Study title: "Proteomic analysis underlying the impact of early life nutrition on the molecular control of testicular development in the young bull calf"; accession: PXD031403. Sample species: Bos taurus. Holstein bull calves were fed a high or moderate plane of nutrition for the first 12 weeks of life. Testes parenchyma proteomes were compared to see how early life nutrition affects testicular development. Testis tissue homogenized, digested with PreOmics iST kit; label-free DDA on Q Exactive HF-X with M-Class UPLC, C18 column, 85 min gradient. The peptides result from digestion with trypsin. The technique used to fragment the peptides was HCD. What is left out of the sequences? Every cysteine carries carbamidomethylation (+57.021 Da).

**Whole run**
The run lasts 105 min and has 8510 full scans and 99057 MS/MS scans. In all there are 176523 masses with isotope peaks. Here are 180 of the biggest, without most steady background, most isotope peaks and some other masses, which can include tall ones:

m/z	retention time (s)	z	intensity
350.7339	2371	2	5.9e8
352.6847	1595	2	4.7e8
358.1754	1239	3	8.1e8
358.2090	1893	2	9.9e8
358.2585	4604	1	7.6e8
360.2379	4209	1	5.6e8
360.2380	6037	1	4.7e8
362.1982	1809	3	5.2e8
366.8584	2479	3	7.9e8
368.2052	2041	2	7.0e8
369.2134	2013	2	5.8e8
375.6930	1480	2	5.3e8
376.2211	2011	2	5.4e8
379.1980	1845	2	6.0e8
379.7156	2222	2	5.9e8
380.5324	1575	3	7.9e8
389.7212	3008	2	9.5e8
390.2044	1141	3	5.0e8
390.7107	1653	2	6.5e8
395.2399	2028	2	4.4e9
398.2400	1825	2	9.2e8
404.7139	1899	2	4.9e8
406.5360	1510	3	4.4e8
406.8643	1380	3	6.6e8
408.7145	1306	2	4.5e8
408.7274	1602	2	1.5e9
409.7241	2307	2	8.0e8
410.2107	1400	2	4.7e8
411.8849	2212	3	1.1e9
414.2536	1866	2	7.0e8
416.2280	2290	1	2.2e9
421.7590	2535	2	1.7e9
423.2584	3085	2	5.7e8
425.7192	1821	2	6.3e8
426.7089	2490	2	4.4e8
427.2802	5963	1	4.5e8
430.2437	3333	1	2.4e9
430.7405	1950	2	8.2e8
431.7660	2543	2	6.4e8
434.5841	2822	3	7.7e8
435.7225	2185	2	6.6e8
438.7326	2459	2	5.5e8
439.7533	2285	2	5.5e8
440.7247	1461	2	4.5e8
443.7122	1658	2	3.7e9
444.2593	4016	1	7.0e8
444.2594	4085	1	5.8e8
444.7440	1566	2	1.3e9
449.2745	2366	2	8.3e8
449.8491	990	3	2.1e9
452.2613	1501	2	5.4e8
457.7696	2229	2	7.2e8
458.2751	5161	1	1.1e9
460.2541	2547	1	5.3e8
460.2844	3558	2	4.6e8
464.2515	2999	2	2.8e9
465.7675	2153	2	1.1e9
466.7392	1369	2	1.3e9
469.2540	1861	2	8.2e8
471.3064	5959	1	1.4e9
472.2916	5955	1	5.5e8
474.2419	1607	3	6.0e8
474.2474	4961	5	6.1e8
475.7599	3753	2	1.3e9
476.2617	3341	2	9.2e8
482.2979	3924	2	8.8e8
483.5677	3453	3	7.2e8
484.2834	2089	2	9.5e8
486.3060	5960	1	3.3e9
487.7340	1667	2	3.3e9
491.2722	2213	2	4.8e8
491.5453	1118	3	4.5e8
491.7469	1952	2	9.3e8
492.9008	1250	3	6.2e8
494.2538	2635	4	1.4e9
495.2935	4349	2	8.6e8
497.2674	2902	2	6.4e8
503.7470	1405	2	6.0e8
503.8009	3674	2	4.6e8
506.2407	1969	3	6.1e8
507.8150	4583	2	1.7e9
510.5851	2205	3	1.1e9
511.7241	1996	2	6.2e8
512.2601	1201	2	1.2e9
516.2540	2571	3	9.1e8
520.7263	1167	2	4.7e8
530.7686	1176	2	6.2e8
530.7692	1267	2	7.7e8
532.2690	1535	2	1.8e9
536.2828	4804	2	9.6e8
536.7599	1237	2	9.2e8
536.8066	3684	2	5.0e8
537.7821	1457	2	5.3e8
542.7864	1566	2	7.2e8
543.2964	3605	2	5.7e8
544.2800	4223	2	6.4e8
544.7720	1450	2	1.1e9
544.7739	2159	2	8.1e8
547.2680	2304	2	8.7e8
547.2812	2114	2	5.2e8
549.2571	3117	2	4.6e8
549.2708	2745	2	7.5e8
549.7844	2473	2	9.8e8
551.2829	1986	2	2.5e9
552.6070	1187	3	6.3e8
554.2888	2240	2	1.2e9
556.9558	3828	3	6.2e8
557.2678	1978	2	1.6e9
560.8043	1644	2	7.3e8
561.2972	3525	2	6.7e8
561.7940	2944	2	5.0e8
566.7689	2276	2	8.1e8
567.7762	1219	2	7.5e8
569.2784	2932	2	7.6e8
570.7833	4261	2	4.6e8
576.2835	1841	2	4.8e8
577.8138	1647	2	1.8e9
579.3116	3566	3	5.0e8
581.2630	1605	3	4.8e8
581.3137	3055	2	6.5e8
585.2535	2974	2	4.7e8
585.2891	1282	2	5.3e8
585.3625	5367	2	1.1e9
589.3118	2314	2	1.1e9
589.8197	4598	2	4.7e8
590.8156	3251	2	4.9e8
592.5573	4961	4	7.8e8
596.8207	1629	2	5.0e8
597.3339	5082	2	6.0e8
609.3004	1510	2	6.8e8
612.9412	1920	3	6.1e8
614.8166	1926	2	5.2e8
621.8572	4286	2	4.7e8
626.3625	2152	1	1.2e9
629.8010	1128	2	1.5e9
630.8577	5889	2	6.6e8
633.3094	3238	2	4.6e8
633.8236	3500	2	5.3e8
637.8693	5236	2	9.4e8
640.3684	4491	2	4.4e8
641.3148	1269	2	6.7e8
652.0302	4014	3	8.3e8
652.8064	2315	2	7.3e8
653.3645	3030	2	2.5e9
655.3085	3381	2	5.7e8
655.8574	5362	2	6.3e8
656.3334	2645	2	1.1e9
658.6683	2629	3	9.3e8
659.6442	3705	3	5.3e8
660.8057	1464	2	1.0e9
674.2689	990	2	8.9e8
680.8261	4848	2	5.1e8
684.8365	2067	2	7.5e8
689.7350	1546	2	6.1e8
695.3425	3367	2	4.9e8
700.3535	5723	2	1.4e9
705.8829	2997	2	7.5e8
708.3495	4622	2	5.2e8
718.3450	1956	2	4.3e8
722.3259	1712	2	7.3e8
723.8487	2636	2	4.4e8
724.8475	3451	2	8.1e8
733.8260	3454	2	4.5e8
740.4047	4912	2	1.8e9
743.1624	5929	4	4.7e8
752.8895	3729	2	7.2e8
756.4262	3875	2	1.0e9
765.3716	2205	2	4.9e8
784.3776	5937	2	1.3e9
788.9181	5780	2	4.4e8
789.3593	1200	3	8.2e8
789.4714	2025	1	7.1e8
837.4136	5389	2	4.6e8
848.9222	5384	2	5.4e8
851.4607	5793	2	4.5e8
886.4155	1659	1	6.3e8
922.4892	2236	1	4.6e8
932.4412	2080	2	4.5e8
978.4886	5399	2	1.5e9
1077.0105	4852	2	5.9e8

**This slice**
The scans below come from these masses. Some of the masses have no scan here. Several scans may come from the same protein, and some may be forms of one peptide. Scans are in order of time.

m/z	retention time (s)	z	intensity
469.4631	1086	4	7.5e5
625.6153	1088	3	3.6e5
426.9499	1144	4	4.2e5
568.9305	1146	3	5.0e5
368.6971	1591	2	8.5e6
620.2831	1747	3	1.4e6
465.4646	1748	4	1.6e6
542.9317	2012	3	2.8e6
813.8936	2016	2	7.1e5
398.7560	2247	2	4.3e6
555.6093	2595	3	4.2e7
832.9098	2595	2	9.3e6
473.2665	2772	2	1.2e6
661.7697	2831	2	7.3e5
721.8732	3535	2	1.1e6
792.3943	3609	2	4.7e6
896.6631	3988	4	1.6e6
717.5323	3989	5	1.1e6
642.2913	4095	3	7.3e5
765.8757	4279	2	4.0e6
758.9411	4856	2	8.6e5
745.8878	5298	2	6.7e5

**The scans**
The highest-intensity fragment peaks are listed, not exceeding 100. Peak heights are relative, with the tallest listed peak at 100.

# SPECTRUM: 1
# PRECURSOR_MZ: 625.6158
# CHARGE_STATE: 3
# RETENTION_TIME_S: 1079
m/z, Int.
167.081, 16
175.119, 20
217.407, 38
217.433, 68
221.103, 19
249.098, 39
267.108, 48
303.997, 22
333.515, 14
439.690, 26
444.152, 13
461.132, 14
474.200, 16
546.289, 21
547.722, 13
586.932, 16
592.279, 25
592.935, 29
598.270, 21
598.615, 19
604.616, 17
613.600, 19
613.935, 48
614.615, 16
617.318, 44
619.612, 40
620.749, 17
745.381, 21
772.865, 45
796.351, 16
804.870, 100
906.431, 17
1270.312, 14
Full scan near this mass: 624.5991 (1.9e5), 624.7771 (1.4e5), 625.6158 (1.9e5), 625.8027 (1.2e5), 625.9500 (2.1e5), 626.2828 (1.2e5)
First choice: EHSEREQSM(ox)QAELER - 90%
Identified fragments: 175.119 y(1)+; 249.098 b(2)-H2O+; 267.108 b(2)+; 439.690 b(7)-H2O++; 546.289 y(4)+; 617.318 y(5)+; 619.612 parent-H2O+++; 620.749 b(10)-H2O++; 745.381 y(6)+; 772.865 y(13)-CH4SO++; 796.351 y(13)-NH3++; 804.870 y(13)++

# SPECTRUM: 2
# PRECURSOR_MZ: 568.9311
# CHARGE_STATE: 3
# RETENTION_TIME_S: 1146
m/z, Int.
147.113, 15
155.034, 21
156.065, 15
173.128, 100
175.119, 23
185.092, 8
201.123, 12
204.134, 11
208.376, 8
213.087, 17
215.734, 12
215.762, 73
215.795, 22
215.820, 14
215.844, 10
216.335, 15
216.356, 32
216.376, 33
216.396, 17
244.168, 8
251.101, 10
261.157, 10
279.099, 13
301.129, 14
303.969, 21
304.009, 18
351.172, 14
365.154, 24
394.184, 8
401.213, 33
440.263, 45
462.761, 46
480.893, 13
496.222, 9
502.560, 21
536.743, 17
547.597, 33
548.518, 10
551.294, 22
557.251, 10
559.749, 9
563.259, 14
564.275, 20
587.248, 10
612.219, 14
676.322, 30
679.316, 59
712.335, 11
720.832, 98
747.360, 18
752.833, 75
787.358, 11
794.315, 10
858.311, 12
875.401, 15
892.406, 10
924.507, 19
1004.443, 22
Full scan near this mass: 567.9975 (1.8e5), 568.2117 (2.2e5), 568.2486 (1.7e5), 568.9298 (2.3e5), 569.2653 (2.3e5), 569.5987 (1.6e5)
First choice: SIM(ox)GEREGQHYPER - 90%
Identified fragments: 173.128 a(2)+; 175.119 y(1)+; 201.123 b(2)+; 351.172 y(5)++; 401.213 y(3)+; 547.597 parent-CH4SO+++; 563.259 parent-NH3+++; 564.275 y(4)+; 679.316 y(11)++; 720.832 y(12)-CH4SO++; 752.833 y(12)++; 1004.443 b(9)+

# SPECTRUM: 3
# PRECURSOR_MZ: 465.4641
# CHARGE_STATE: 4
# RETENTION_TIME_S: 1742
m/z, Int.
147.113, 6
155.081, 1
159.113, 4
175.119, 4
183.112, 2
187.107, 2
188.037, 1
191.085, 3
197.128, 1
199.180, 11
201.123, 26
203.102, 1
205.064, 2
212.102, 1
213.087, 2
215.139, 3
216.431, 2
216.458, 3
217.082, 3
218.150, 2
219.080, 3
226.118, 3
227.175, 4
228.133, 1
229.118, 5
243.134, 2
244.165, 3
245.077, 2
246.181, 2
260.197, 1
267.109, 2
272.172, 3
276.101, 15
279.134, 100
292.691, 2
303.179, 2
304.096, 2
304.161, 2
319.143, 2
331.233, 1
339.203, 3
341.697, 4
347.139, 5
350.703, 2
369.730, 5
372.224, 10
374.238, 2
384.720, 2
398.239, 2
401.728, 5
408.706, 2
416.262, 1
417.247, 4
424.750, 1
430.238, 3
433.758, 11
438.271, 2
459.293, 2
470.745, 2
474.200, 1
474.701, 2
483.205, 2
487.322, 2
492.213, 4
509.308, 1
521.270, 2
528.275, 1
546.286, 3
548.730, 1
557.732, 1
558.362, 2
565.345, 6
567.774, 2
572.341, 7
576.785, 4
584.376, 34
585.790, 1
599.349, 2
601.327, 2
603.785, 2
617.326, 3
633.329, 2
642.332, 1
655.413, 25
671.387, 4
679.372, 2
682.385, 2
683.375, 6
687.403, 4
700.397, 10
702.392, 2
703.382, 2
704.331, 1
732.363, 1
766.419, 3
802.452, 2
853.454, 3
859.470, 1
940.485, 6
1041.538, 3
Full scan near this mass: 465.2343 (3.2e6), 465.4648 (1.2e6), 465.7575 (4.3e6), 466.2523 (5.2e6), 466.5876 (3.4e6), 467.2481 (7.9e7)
Against scan 1, the neutral mass is about 16.00 Da lighter. Recurring here: scan 1's b(2)+, y(1)+, y(4)+ and y(5)+.
First choice: EHSEREQSMQAELER - 90%
Identified fragments: 175.119 y(1)+; 267.109 b(2)+; 304.161 y(2)+; 417.247 y(3)+; 483.205 b(8)-H2O++; 492.213 b(8)++; 528.275 y(4)-H2O+; 546.286 y(4)+; 548.730 b(9)-H2O++; 557.732 b(9)++; 617.326 y(5)+
Another precursor seems to contribute: AGM(ox)APLQVK/2 at m/z 465.76, with 147.113 y(1)+; 246.181 y(2)+; 276.101 b(3)+; 347.139 b(4)+; 374.238 y(3)+; 487.322 y(4)+; 584.376 y(5)+; 655.413 y(6)+; 802.452 y(7)+; 859.470 y(8)+

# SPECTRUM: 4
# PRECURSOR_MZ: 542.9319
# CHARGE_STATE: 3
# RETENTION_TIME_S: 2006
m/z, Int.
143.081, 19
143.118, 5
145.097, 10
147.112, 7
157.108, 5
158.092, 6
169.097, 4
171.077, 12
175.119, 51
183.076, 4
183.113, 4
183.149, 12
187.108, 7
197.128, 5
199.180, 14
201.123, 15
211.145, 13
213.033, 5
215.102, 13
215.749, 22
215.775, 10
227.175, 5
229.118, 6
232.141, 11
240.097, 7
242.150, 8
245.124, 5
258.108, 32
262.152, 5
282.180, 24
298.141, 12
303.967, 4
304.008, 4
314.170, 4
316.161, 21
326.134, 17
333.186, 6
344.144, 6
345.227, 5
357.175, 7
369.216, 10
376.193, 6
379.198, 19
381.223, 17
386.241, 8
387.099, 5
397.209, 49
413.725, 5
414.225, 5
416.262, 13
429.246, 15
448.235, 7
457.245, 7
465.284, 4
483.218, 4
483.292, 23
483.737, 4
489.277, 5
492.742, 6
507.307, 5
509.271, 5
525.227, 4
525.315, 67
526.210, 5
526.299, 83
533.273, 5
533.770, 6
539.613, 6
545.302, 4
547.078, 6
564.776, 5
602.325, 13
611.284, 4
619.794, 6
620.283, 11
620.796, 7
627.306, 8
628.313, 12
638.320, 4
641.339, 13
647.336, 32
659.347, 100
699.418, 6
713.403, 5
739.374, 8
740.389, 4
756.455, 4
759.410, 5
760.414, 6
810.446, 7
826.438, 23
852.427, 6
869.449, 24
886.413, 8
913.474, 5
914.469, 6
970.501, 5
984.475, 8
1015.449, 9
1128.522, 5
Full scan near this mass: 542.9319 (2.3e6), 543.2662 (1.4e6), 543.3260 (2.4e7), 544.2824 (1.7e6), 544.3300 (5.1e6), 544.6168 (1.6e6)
First choice: AADLQLEM(ox)TQEPHK - 90%
Identified fragments: 143.081 b(2)+; 147.112 y(1)+; 240.097 b(3)-H2O+; 258.108 b(3)+; 381.223 y(3)+; 564.776 y(9)++; 619.794 y(10)-H2O++; 620.283 y(10)-NH3++; 638.320 y(5)+; 739.374 y(6)+; 886.413 y(7)+; 1015.449 y(8)+; 1128.522 y(9)+

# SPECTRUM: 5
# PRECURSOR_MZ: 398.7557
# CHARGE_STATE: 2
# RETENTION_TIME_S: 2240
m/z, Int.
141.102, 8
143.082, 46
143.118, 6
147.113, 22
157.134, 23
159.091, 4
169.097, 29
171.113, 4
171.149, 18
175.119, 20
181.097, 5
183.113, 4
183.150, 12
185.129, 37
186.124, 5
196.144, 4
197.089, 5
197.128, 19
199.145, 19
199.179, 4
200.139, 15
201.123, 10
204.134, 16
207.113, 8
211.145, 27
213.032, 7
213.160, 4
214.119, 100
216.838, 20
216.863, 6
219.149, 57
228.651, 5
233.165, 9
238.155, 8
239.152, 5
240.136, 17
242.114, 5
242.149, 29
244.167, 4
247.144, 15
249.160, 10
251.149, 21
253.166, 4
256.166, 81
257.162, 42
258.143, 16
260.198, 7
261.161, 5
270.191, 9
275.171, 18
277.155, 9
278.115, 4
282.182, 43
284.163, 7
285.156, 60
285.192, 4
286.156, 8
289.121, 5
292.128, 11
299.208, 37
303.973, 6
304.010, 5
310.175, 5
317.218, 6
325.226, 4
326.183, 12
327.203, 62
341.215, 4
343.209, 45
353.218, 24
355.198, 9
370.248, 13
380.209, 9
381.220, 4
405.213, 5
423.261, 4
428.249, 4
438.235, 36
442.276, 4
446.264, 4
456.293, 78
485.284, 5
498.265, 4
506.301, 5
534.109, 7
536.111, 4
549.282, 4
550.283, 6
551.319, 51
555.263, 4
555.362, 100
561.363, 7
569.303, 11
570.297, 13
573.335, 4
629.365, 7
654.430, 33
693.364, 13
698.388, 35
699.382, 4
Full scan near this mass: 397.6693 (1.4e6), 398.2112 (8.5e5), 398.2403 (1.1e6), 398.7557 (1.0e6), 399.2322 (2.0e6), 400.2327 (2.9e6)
First choice: AAVVLPAR - 98%
Identified fragments: 143.082 b(2)+; 175.119 y(1)+; 228.651 y(4)++; 242.149 b(3)+; 282.182 int. LPA; 326.183 y(3)-NH3+; 341.215 b(4)+; 343.209 y(3)+; 456.293 y(4)+; 555.362 y(5)+; 654.430 y(6)+

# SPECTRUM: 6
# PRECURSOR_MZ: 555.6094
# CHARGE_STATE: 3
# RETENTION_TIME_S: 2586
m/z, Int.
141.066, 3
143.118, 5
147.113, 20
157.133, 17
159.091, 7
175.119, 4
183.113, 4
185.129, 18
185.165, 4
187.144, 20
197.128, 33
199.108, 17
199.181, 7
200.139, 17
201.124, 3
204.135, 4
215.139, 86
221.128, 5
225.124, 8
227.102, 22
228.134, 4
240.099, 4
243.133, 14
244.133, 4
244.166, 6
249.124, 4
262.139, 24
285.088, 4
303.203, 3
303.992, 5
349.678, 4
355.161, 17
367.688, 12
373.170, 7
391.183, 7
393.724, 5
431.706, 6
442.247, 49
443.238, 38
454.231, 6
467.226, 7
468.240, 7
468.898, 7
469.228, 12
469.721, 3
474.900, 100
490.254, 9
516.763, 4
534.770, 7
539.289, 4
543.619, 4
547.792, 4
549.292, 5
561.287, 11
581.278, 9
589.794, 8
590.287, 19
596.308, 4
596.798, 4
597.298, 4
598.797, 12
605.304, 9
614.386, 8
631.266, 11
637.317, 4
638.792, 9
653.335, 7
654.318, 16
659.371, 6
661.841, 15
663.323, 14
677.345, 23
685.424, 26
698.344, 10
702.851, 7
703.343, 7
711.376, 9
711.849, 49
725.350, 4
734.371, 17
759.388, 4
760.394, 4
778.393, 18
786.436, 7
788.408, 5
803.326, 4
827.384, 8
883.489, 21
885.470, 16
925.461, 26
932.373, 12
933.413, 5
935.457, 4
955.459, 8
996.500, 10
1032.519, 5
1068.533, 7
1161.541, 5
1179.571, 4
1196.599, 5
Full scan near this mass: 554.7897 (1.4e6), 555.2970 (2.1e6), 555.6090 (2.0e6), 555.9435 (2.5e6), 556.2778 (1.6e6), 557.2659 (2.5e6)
First choice: ELPEQLQEHAVEDK - 99%
Identified fragments: 147.113 y(1)+; 215.139 a(2)+; 225.124 b(2)-H2O+; 243.133 b(2)+; 244.133 y(2)-H2O+; 262.139 y(2)+; 349.678 y(6)++; 355.161 int. PEQ; 373.170 y(3)-H2O+; 391.183 y(3)+; 469.228 b(4)+; 469.721 y(8)-NH3++; 474.900 y(12)+++; 490.254 y(4)+; 534.770 y(9)++; 561.287 y(5)+; 589.794 y(10)-H2O++; 590.287 y(10)-NH3++; 596.308 int. PEQLQ; 597.298 b(5)+; 598.797 y(10)++; 654.318 y(11)-H2O++; 663.323 y(11)++; 698.344 y(6)+; 702.851 y(12)-H2O++; 703.343 y(12)-NH3++; 711.849 y(12)++; 725.350 int. PEQLQE; 759.388 y(13)-H2O++; 827.384 y(7)+; 955.459 y(8)+; 1068.533 y(9)+; 1179.571 y(10)-NH3+; 1196.599 y(10)+
Another precursor seems to contribute: SREEEWDPEYTPK/3 at m/z 555.92, with 244.166 y(2)+; 631.266 b(5)+; 637.317 y(5)+; 734.371 y(6)+; 932.373 b(7)+

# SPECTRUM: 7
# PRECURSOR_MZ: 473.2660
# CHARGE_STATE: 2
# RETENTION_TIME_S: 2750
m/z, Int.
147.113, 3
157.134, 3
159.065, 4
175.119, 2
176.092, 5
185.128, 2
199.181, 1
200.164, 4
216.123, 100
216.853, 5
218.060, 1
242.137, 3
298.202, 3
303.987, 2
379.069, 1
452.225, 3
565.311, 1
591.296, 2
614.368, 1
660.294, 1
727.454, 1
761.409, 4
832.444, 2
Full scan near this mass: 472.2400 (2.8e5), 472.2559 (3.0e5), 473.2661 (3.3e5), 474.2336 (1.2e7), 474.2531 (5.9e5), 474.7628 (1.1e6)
First choice: LAGILSEDK - 90%
Identified fragments: 147.113 y(1)+; 157.134 a(2)+; 185.128 b(2)+; 591.296 y(5)+; 761.409 y(7)+; 832.444 y(8)+

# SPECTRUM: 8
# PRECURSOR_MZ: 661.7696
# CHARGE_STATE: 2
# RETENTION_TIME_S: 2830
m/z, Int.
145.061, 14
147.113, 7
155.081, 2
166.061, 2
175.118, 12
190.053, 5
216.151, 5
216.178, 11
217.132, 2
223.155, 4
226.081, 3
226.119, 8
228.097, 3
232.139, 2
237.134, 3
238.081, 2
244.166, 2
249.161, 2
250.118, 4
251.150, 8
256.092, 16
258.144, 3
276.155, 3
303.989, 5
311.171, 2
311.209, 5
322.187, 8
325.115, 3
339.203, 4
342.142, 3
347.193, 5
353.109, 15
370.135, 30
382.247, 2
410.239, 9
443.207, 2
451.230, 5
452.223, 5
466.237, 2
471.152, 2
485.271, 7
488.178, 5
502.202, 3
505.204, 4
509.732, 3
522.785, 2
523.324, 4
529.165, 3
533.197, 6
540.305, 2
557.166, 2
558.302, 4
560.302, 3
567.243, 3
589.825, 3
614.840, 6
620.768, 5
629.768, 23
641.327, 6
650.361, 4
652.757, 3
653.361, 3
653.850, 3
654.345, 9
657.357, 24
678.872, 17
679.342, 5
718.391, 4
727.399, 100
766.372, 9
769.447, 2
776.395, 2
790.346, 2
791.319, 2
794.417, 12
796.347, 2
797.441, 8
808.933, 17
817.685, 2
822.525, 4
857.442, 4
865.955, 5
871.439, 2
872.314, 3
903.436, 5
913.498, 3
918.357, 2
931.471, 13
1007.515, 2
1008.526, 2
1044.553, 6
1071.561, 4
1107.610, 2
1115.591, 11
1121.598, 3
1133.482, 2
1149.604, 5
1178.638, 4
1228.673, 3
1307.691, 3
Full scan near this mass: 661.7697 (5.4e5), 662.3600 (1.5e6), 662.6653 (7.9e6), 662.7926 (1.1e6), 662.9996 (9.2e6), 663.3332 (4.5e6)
First choice: (ac)-M(ox)DDHSLDEFR - 99%
Identified fragments: 175.118 y(1)+; 190.053 b(1)+; 322.187 y(2)+; 370.135 b(6)-H2O++; 443.207 y(7)-H2O++; 451.230 y(3)+; 452.223 y(7)++; 509.732 y(8)++; 557.166 b(4)+; 567.243 y(9)++; 629.768 parent-CH4SO++; 652.757 parent-H2O++; 679.342 y(5)+; 766.372 y(6)+; 872.314 b(7)+; 903.436 y(7)+; 1133.482 y(9)+

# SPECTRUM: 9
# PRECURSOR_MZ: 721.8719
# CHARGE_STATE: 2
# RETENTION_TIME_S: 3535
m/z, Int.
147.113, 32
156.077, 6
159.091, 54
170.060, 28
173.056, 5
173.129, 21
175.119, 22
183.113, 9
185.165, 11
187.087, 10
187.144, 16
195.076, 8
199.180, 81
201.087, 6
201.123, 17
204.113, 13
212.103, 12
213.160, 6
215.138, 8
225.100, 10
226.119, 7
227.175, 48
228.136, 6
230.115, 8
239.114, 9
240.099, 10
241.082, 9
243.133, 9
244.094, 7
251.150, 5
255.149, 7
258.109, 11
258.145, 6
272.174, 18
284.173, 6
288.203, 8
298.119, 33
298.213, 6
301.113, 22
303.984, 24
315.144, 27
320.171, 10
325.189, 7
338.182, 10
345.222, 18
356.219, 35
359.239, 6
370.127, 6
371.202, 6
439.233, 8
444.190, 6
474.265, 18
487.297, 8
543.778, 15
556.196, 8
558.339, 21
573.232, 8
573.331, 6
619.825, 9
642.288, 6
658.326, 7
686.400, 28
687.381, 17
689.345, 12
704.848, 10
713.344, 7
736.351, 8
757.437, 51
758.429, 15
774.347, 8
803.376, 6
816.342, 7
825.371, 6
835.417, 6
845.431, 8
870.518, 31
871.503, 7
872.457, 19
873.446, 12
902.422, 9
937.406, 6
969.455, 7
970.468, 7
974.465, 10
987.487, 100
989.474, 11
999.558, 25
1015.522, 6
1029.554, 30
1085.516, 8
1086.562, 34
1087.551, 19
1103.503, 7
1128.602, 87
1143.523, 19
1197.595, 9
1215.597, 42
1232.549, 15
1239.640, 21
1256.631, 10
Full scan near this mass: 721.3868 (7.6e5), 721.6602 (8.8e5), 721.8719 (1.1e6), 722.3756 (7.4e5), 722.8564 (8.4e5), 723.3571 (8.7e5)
First choice: WQEELAQAQALR - 99%
Identified fragments: 159.091 immonium W; 175.119 y(1)+; 288.203 y(2)+; 298.119 b(2)-NH3+; 315.144 b(2)+; 359.239 y(3)+; 444.190 b(3)+; 487.297 y(4)+; 556.196 b(4)-NH3+; 558.339 y(5)+; 573.232 b(4)+; 619.825 y(11)-H2O++; 686.400 y(6)+; 757.437 y(7)+; 870.518 y(8)+; 999.558 y(9)+; 1128.602 y(10)+; 1239.640 y(11)-NH3+

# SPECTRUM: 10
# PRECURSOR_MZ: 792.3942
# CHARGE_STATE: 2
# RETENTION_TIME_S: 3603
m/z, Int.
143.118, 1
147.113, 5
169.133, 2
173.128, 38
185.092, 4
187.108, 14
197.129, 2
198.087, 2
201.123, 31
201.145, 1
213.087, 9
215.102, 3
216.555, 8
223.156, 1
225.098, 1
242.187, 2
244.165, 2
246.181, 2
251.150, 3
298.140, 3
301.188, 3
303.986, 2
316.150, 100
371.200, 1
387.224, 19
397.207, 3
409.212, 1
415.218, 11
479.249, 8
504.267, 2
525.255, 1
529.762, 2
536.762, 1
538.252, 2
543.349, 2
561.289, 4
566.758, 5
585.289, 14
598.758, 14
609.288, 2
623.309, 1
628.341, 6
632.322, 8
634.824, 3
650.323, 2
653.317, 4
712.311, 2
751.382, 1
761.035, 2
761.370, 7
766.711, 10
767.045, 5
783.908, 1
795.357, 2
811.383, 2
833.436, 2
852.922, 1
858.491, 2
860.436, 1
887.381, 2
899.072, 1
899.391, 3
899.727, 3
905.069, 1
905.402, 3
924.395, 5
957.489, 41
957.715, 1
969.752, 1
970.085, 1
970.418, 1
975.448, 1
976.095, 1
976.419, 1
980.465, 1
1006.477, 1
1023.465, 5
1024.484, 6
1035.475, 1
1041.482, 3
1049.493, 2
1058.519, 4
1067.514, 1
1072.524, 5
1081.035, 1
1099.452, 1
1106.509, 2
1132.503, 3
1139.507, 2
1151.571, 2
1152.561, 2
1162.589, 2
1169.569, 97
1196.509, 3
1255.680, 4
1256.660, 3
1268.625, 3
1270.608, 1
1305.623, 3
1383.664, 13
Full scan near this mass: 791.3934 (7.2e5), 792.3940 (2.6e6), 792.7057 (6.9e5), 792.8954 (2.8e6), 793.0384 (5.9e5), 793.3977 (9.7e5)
First choice: TVDVPDPVEAGEEVK - 99%
Identified fragments: 147.113 y(1)+; 169.133 int. VP-CO; 173.128 a(2)+; 185.092 int. PD-CO; 187.108 int. VD-CO; 197.129 int. VP; 201.123 b(2)+; 213.087 int. PD; 215.102 int. VD; 246.181 y(2)+; 298.140 b(3)-H2O+; 316.150 b(3)+; 387.224 a(4)+; 397.207 b(4)-H2O+; 415.218 b(4)+; 479.249 y(9)++; 504.267 y(4)+; 536.762 y(10)++; 538.252 int. PDPVE; 561.289 y(5)+; 585.289 y(11)++; 609.288 b(6)-H2O+; 632.322 y(6)+; 634.824 y(12)++; 761.370 y(7)+; 860.436 y(8)+; 957.489 y(9)+; 1072.524 y(10)+; 1169.569 y(11)+; 1268.625 y(12)+; 1383.664 y(13)+

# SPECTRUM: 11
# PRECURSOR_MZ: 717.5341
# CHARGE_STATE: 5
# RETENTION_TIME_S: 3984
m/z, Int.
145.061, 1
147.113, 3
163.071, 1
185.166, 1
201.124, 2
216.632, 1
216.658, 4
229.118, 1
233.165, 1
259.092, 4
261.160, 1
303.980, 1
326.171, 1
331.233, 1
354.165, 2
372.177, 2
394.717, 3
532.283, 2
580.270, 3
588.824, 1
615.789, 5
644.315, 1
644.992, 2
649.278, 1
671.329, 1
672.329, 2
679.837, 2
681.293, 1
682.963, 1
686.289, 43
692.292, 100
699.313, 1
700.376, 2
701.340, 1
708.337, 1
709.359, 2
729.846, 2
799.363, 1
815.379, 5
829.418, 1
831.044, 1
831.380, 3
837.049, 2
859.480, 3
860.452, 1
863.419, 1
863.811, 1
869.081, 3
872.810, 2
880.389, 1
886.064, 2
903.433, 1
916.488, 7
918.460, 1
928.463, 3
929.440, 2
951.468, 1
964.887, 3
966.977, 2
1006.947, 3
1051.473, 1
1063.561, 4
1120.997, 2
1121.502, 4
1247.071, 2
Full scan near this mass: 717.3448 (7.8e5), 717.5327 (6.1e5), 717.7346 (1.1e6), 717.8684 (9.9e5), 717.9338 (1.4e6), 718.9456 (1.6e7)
First choice: KLAEEEDLFDSAHPEEGDLDLANESTAHAQSSK - 90%
Identified fragments: 147.113 y(1)+; 580.270 y(11)++; 615.789 y(12)++; 672.329 y(13)++; 729.846 y(14)++; 815.379 b(7)+; 829.418 y(8)+; 837.049 y(24)+++; 886.064 y(25)+++; 928.463 b(8)+; 1006.947 b(18)++; 1120.997 b(20)++; 1121.502 b(20)++ isotope

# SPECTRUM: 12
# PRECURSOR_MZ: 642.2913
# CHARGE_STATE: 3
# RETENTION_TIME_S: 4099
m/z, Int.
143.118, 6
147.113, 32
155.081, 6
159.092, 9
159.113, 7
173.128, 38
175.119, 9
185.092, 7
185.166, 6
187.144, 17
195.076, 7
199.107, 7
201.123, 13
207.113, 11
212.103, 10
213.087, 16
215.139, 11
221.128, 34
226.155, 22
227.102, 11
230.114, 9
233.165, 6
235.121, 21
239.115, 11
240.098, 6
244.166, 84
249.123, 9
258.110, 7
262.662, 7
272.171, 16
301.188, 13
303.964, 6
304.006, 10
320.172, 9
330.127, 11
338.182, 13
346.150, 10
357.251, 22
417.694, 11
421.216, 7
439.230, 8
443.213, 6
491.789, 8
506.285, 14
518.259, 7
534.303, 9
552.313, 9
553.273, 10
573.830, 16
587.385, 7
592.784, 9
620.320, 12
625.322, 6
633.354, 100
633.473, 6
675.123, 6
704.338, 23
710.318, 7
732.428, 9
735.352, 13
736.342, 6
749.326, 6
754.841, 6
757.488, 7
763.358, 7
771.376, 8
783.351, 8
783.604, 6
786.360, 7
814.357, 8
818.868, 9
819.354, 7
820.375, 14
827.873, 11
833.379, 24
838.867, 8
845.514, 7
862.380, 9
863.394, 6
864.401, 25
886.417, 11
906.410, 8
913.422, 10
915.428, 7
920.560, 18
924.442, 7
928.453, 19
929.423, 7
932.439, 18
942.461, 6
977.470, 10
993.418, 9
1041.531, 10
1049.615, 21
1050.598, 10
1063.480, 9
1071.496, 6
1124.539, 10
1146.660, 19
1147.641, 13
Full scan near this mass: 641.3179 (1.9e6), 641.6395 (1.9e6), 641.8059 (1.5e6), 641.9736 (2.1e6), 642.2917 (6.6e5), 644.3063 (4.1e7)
First choice: TFTDHM(ox)LMVEWNQEK - 95%
Identified fragments: 147.113 y(1)+; 159.092 immonium W; 221.128 a(2)+; 249.123 b(2)+; 518.259 y(4)+; 704.338 y(5)+; 833.379 y(6)+; 838.867 y(13)++; 862.380 b(7)+; 915.428 y(7)-NH3+; 929.423 b(8)-CH4SO+; 932.439 y(7)+; 993.418 b(8)+; 1063.480 y(8)+
Another precursor seems to contribute: SSQHLFLDLPK/2 at m/z 642.85, with 244.166 y(2)+; 357.251 y(3)+; 553.273 b(5)+; 732.428 y(6)+; 845.514 y(7)+; 928.453 b(8)+; 1041.531 b(9)+

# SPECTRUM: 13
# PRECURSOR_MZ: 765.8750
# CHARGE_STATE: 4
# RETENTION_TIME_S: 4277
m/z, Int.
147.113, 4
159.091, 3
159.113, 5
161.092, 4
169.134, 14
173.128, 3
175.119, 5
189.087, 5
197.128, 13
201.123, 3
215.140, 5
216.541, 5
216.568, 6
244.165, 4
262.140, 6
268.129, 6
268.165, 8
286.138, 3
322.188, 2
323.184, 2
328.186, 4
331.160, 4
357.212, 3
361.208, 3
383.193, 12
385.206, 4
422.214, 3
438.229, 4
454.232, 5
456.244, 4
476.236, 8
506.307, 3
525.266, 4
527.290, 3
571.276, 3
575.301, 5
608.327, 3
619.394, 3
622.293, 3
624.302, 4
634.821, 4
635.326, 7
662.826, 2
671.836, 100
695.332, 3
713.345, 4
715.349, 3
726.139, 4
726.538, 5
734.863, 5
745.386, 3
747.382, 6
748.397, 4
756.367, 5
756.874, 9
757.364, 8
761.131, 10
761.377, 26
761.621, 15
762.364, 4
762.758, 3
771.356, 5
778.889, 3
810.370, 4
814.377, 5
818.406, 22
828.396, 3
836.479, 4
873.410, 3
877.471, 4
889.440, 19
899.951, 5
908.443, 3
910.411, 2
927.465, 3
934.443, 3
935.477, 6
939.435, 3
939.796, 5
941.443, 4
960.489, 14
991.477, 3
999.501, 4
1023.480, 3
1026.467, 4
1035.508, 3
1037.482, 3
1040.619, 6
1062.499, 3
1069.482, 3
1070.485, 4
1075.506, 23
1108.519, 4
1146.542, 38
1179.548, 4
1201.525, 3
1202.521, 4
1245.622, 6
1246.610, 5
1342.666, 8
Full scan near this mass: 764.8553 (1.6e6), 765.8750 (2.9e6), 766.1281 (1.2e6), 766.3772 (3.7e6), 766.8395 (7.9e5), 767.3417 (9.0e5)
First choice: ELGDREQYAQAELERQEHEELLFAR picked at isotope +1 - 95%
Identified fragments: 175.119 y(1)+; 215.140 a(2)+; 506.307 y(4)+; 571.276 b(5)+; 619.394 y(5)+; 622.293 b(11)-H2O++; 761.131 parent-H2O++++; 761.377 parent-NH3++++; 761.621 parent-NH3++++ isotope; 771.356 b(19)+++; 778.889 y(12)++; 810.370 b(7)-H2O+; 814.377 b(20)+++; 828.396 b(7)+; 877.471 y(7)+; 899.951 y(14)++; 935.477 y(15)++; 939.796 y(23)+++; 999.501 y(16)++; 1023.480 b(17)++; 1062.499 b(9)+

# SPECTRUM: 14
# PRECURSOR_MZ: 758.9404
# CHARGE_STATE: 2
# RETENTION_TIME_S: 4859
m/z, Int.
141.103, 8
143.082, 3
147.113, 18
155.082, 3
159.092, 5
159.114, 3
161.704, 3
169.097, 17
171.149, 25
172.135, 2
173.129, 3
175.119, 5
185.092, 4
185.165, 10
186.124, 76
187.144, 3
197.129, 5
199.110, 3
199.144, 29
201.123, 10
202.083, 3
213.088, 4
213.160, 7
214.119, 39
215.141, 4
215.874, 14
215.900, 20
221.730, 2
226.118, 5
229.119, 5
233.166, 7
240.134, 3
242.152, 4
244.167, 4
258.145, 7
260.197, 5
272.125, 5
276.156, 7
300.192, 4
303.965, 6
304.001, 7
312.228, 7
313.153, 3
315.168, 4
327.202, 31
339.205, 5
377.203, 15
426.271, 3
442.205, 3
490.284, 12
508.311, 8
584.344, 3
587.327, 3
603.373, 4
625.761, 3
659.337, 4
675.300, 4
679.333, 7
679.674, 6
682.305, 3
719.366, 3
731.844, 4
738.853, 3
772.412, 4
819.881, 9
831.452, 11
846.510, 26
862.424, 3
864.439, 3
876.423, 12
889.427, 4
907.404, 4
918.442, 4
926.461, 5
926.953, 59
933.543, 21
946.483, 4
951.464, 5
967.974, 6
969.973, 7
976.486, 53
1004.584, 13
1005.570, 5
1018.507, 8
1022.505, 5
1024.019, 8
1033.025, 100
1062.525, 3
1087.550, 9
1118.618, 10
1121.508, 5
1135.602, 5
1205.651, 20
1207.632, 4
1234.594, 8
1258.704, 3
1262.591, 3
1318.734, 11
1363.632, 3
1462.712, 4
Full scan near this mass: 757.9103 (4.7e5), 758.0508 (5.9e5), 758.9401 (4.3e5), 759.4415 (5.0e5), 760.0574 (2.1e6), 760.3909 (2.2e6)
First choice: VVLSNASPQITFLK - 99%
Identified fragments: 147.113 y(1)+; 171.149 a(2)+; 199.144 b(2)+; 260.197 y(2)+; 312.228 b(3)+; 508.311 y(4)+; 584.344 b(6)+; 846.510 y(7)+; 933.543 y(8)+; 1004.584 y(9)+; 1118.618 y(10)+; 1205.651 y(11)+; 1318.734 y(12)+

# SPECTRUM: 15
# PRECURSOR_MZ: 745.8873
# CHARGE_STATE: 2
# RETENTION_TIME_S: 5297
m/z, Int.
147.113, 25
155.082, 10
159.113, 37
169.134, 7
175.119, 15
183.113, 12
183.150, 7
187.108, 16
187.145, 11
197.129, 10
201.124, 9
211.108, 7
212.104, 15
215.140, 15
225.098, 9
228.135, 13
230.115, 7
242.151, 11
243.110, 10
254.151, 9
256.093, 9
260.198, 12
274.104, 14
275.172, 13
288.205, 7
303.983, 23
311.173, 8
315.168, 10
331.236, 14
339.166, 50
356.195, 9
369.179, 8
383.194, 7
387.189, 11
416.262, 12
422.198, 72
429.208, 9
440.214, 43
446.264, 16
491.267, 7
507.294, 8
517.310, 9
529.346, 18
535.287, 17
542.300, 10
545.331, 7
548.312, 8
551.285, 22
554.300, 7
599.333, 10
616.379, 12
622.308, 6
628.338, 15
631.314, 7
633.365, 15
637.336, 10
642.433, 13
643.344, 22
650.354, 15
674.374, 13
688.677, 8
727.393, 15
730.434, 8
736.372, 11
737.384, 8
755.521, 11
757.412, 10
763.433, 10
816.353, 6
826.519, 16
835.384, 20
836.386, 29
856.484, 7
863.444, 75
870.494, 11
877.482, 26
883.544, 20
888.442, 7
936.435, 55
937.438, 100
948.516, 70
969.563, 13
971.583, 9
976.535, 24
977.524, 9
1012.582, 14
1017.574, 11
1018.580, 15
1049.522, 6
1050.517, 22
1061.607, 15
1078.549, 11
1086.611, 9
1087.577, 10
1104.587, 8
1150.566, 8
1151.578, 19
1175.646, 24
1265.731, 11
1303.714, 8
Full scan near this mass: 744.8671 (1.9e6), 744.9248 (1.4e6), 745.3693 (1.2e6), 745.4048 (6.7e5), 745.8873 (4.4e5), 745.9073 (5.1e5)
First choice: GSELQLPFQACLK - 90%
Identified fragments: 147.113 y(1)+; 256.093 b(3)-H2O+; 260.198 y(2)+; 274.104 b(3)+; 369.179 b(4)-H2O+; 387.189 b(4)+; 491.267 y(4)+; 628.338 b(6)+; 737.384 parent-NH3++; 863.444 y(7)+; 976.535 y(8)+; 1087.577 y(9)-NH3+; 1104.587 y(9)+
Another precursor seems to contribute: SVQNLANLVEFGAK/2 at m/z 745.40, with 187.108 b(2)+; 275.172 y(3)+; 315.168 b(3)+; 429.208 b(4)+; 542.300 b(5)+; 551.285 y(5)+; 650.354 y(6)+; 763.433 y(7)+; 877.482 y(8)+; 948.516 y(9)+; 1061.607 y(10)+; 1175.646 y(11)+; 1303.714 y(12)+

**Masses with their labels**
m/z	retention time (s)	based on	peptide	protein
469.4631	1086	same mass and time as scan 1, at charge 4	EHSEREQSM(ox)QAELER	SAFB
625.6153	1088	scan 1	EHSEREQSM(ox)QAELER	SAFB
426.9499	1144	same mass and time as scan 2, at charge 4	SIM(ox)GEREGQHYPER	SAFB
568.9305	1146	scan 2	SIM(ox)GEREGQHYPER	SAFB
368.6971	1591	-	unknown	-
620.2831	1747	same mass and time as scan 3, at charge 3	EHSEREQSMQAELER	SAFB
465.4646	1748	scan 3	EHSEREQSMQAELER	SAFB
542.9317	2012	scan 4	AADLQLEM(ox)TQEPHK	BCAT2
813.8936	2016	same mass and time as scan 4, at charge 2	AADLQLEM(ox)TQEPHK	BCAT2
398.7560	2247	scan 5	AAVVLPAR	POGLUT2
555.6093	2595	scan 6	ELPEQLQEHAVEDK	SAFB
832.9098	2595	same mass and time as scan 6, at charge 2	ELPEQLQEHAVEDK	SAFB
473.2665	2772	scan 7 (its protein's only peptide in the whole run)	LAGILSEDK	NAPSA (rests on one peptide)
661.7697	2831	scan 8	(ac)-M(ox)DDHSLDEFR	FBXW8
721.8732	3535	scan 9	WQEELAQAQALR	FBXW8
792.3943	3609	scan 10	TVDVPDPVEAGEEVK	TGM2
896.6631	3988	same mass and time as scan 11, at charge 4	KLAEEEDLFDSAHPEEGDLDLANESTAHAQSSK	SAFB
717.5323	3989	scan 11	KLAEEEDLFDSAHPEEGDLDLANESTAHAQSSK	SAFB
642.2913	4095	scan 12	TFTDHM(ox)LMVEWNQEK	BCAT2
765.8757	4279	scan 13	ELGDREQYAQAELERQEHEELLFAR picked at isotope +1	a variant or close relative of SAFB
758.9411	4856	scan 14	VVLSNASPQITFLK	PYROXD2
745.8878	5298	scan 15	GSELQLPFQACLK	PRPF8

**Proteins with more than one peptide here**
- Scans 1, 2, 3, 6, 11 and 13: 5 peptides of Scaffold attachment factor B (SAFB, A0AAF6DM79) or of its close relatives.
- Scans 4 and 12: 2 peptides of Branched-chain-amino-acid aminotransferase, mitochondrial (BCAT2, Q5EA40). These scans cover residues 34-47 and 60-74 of its 393 residues.
- Scans 8 and 9: 2 peptides of F-box/WD repeat-containing protein 8 (FBXW8, E1BGE6). These scans cover residues 1-10 and 13-24 of its 599 residues.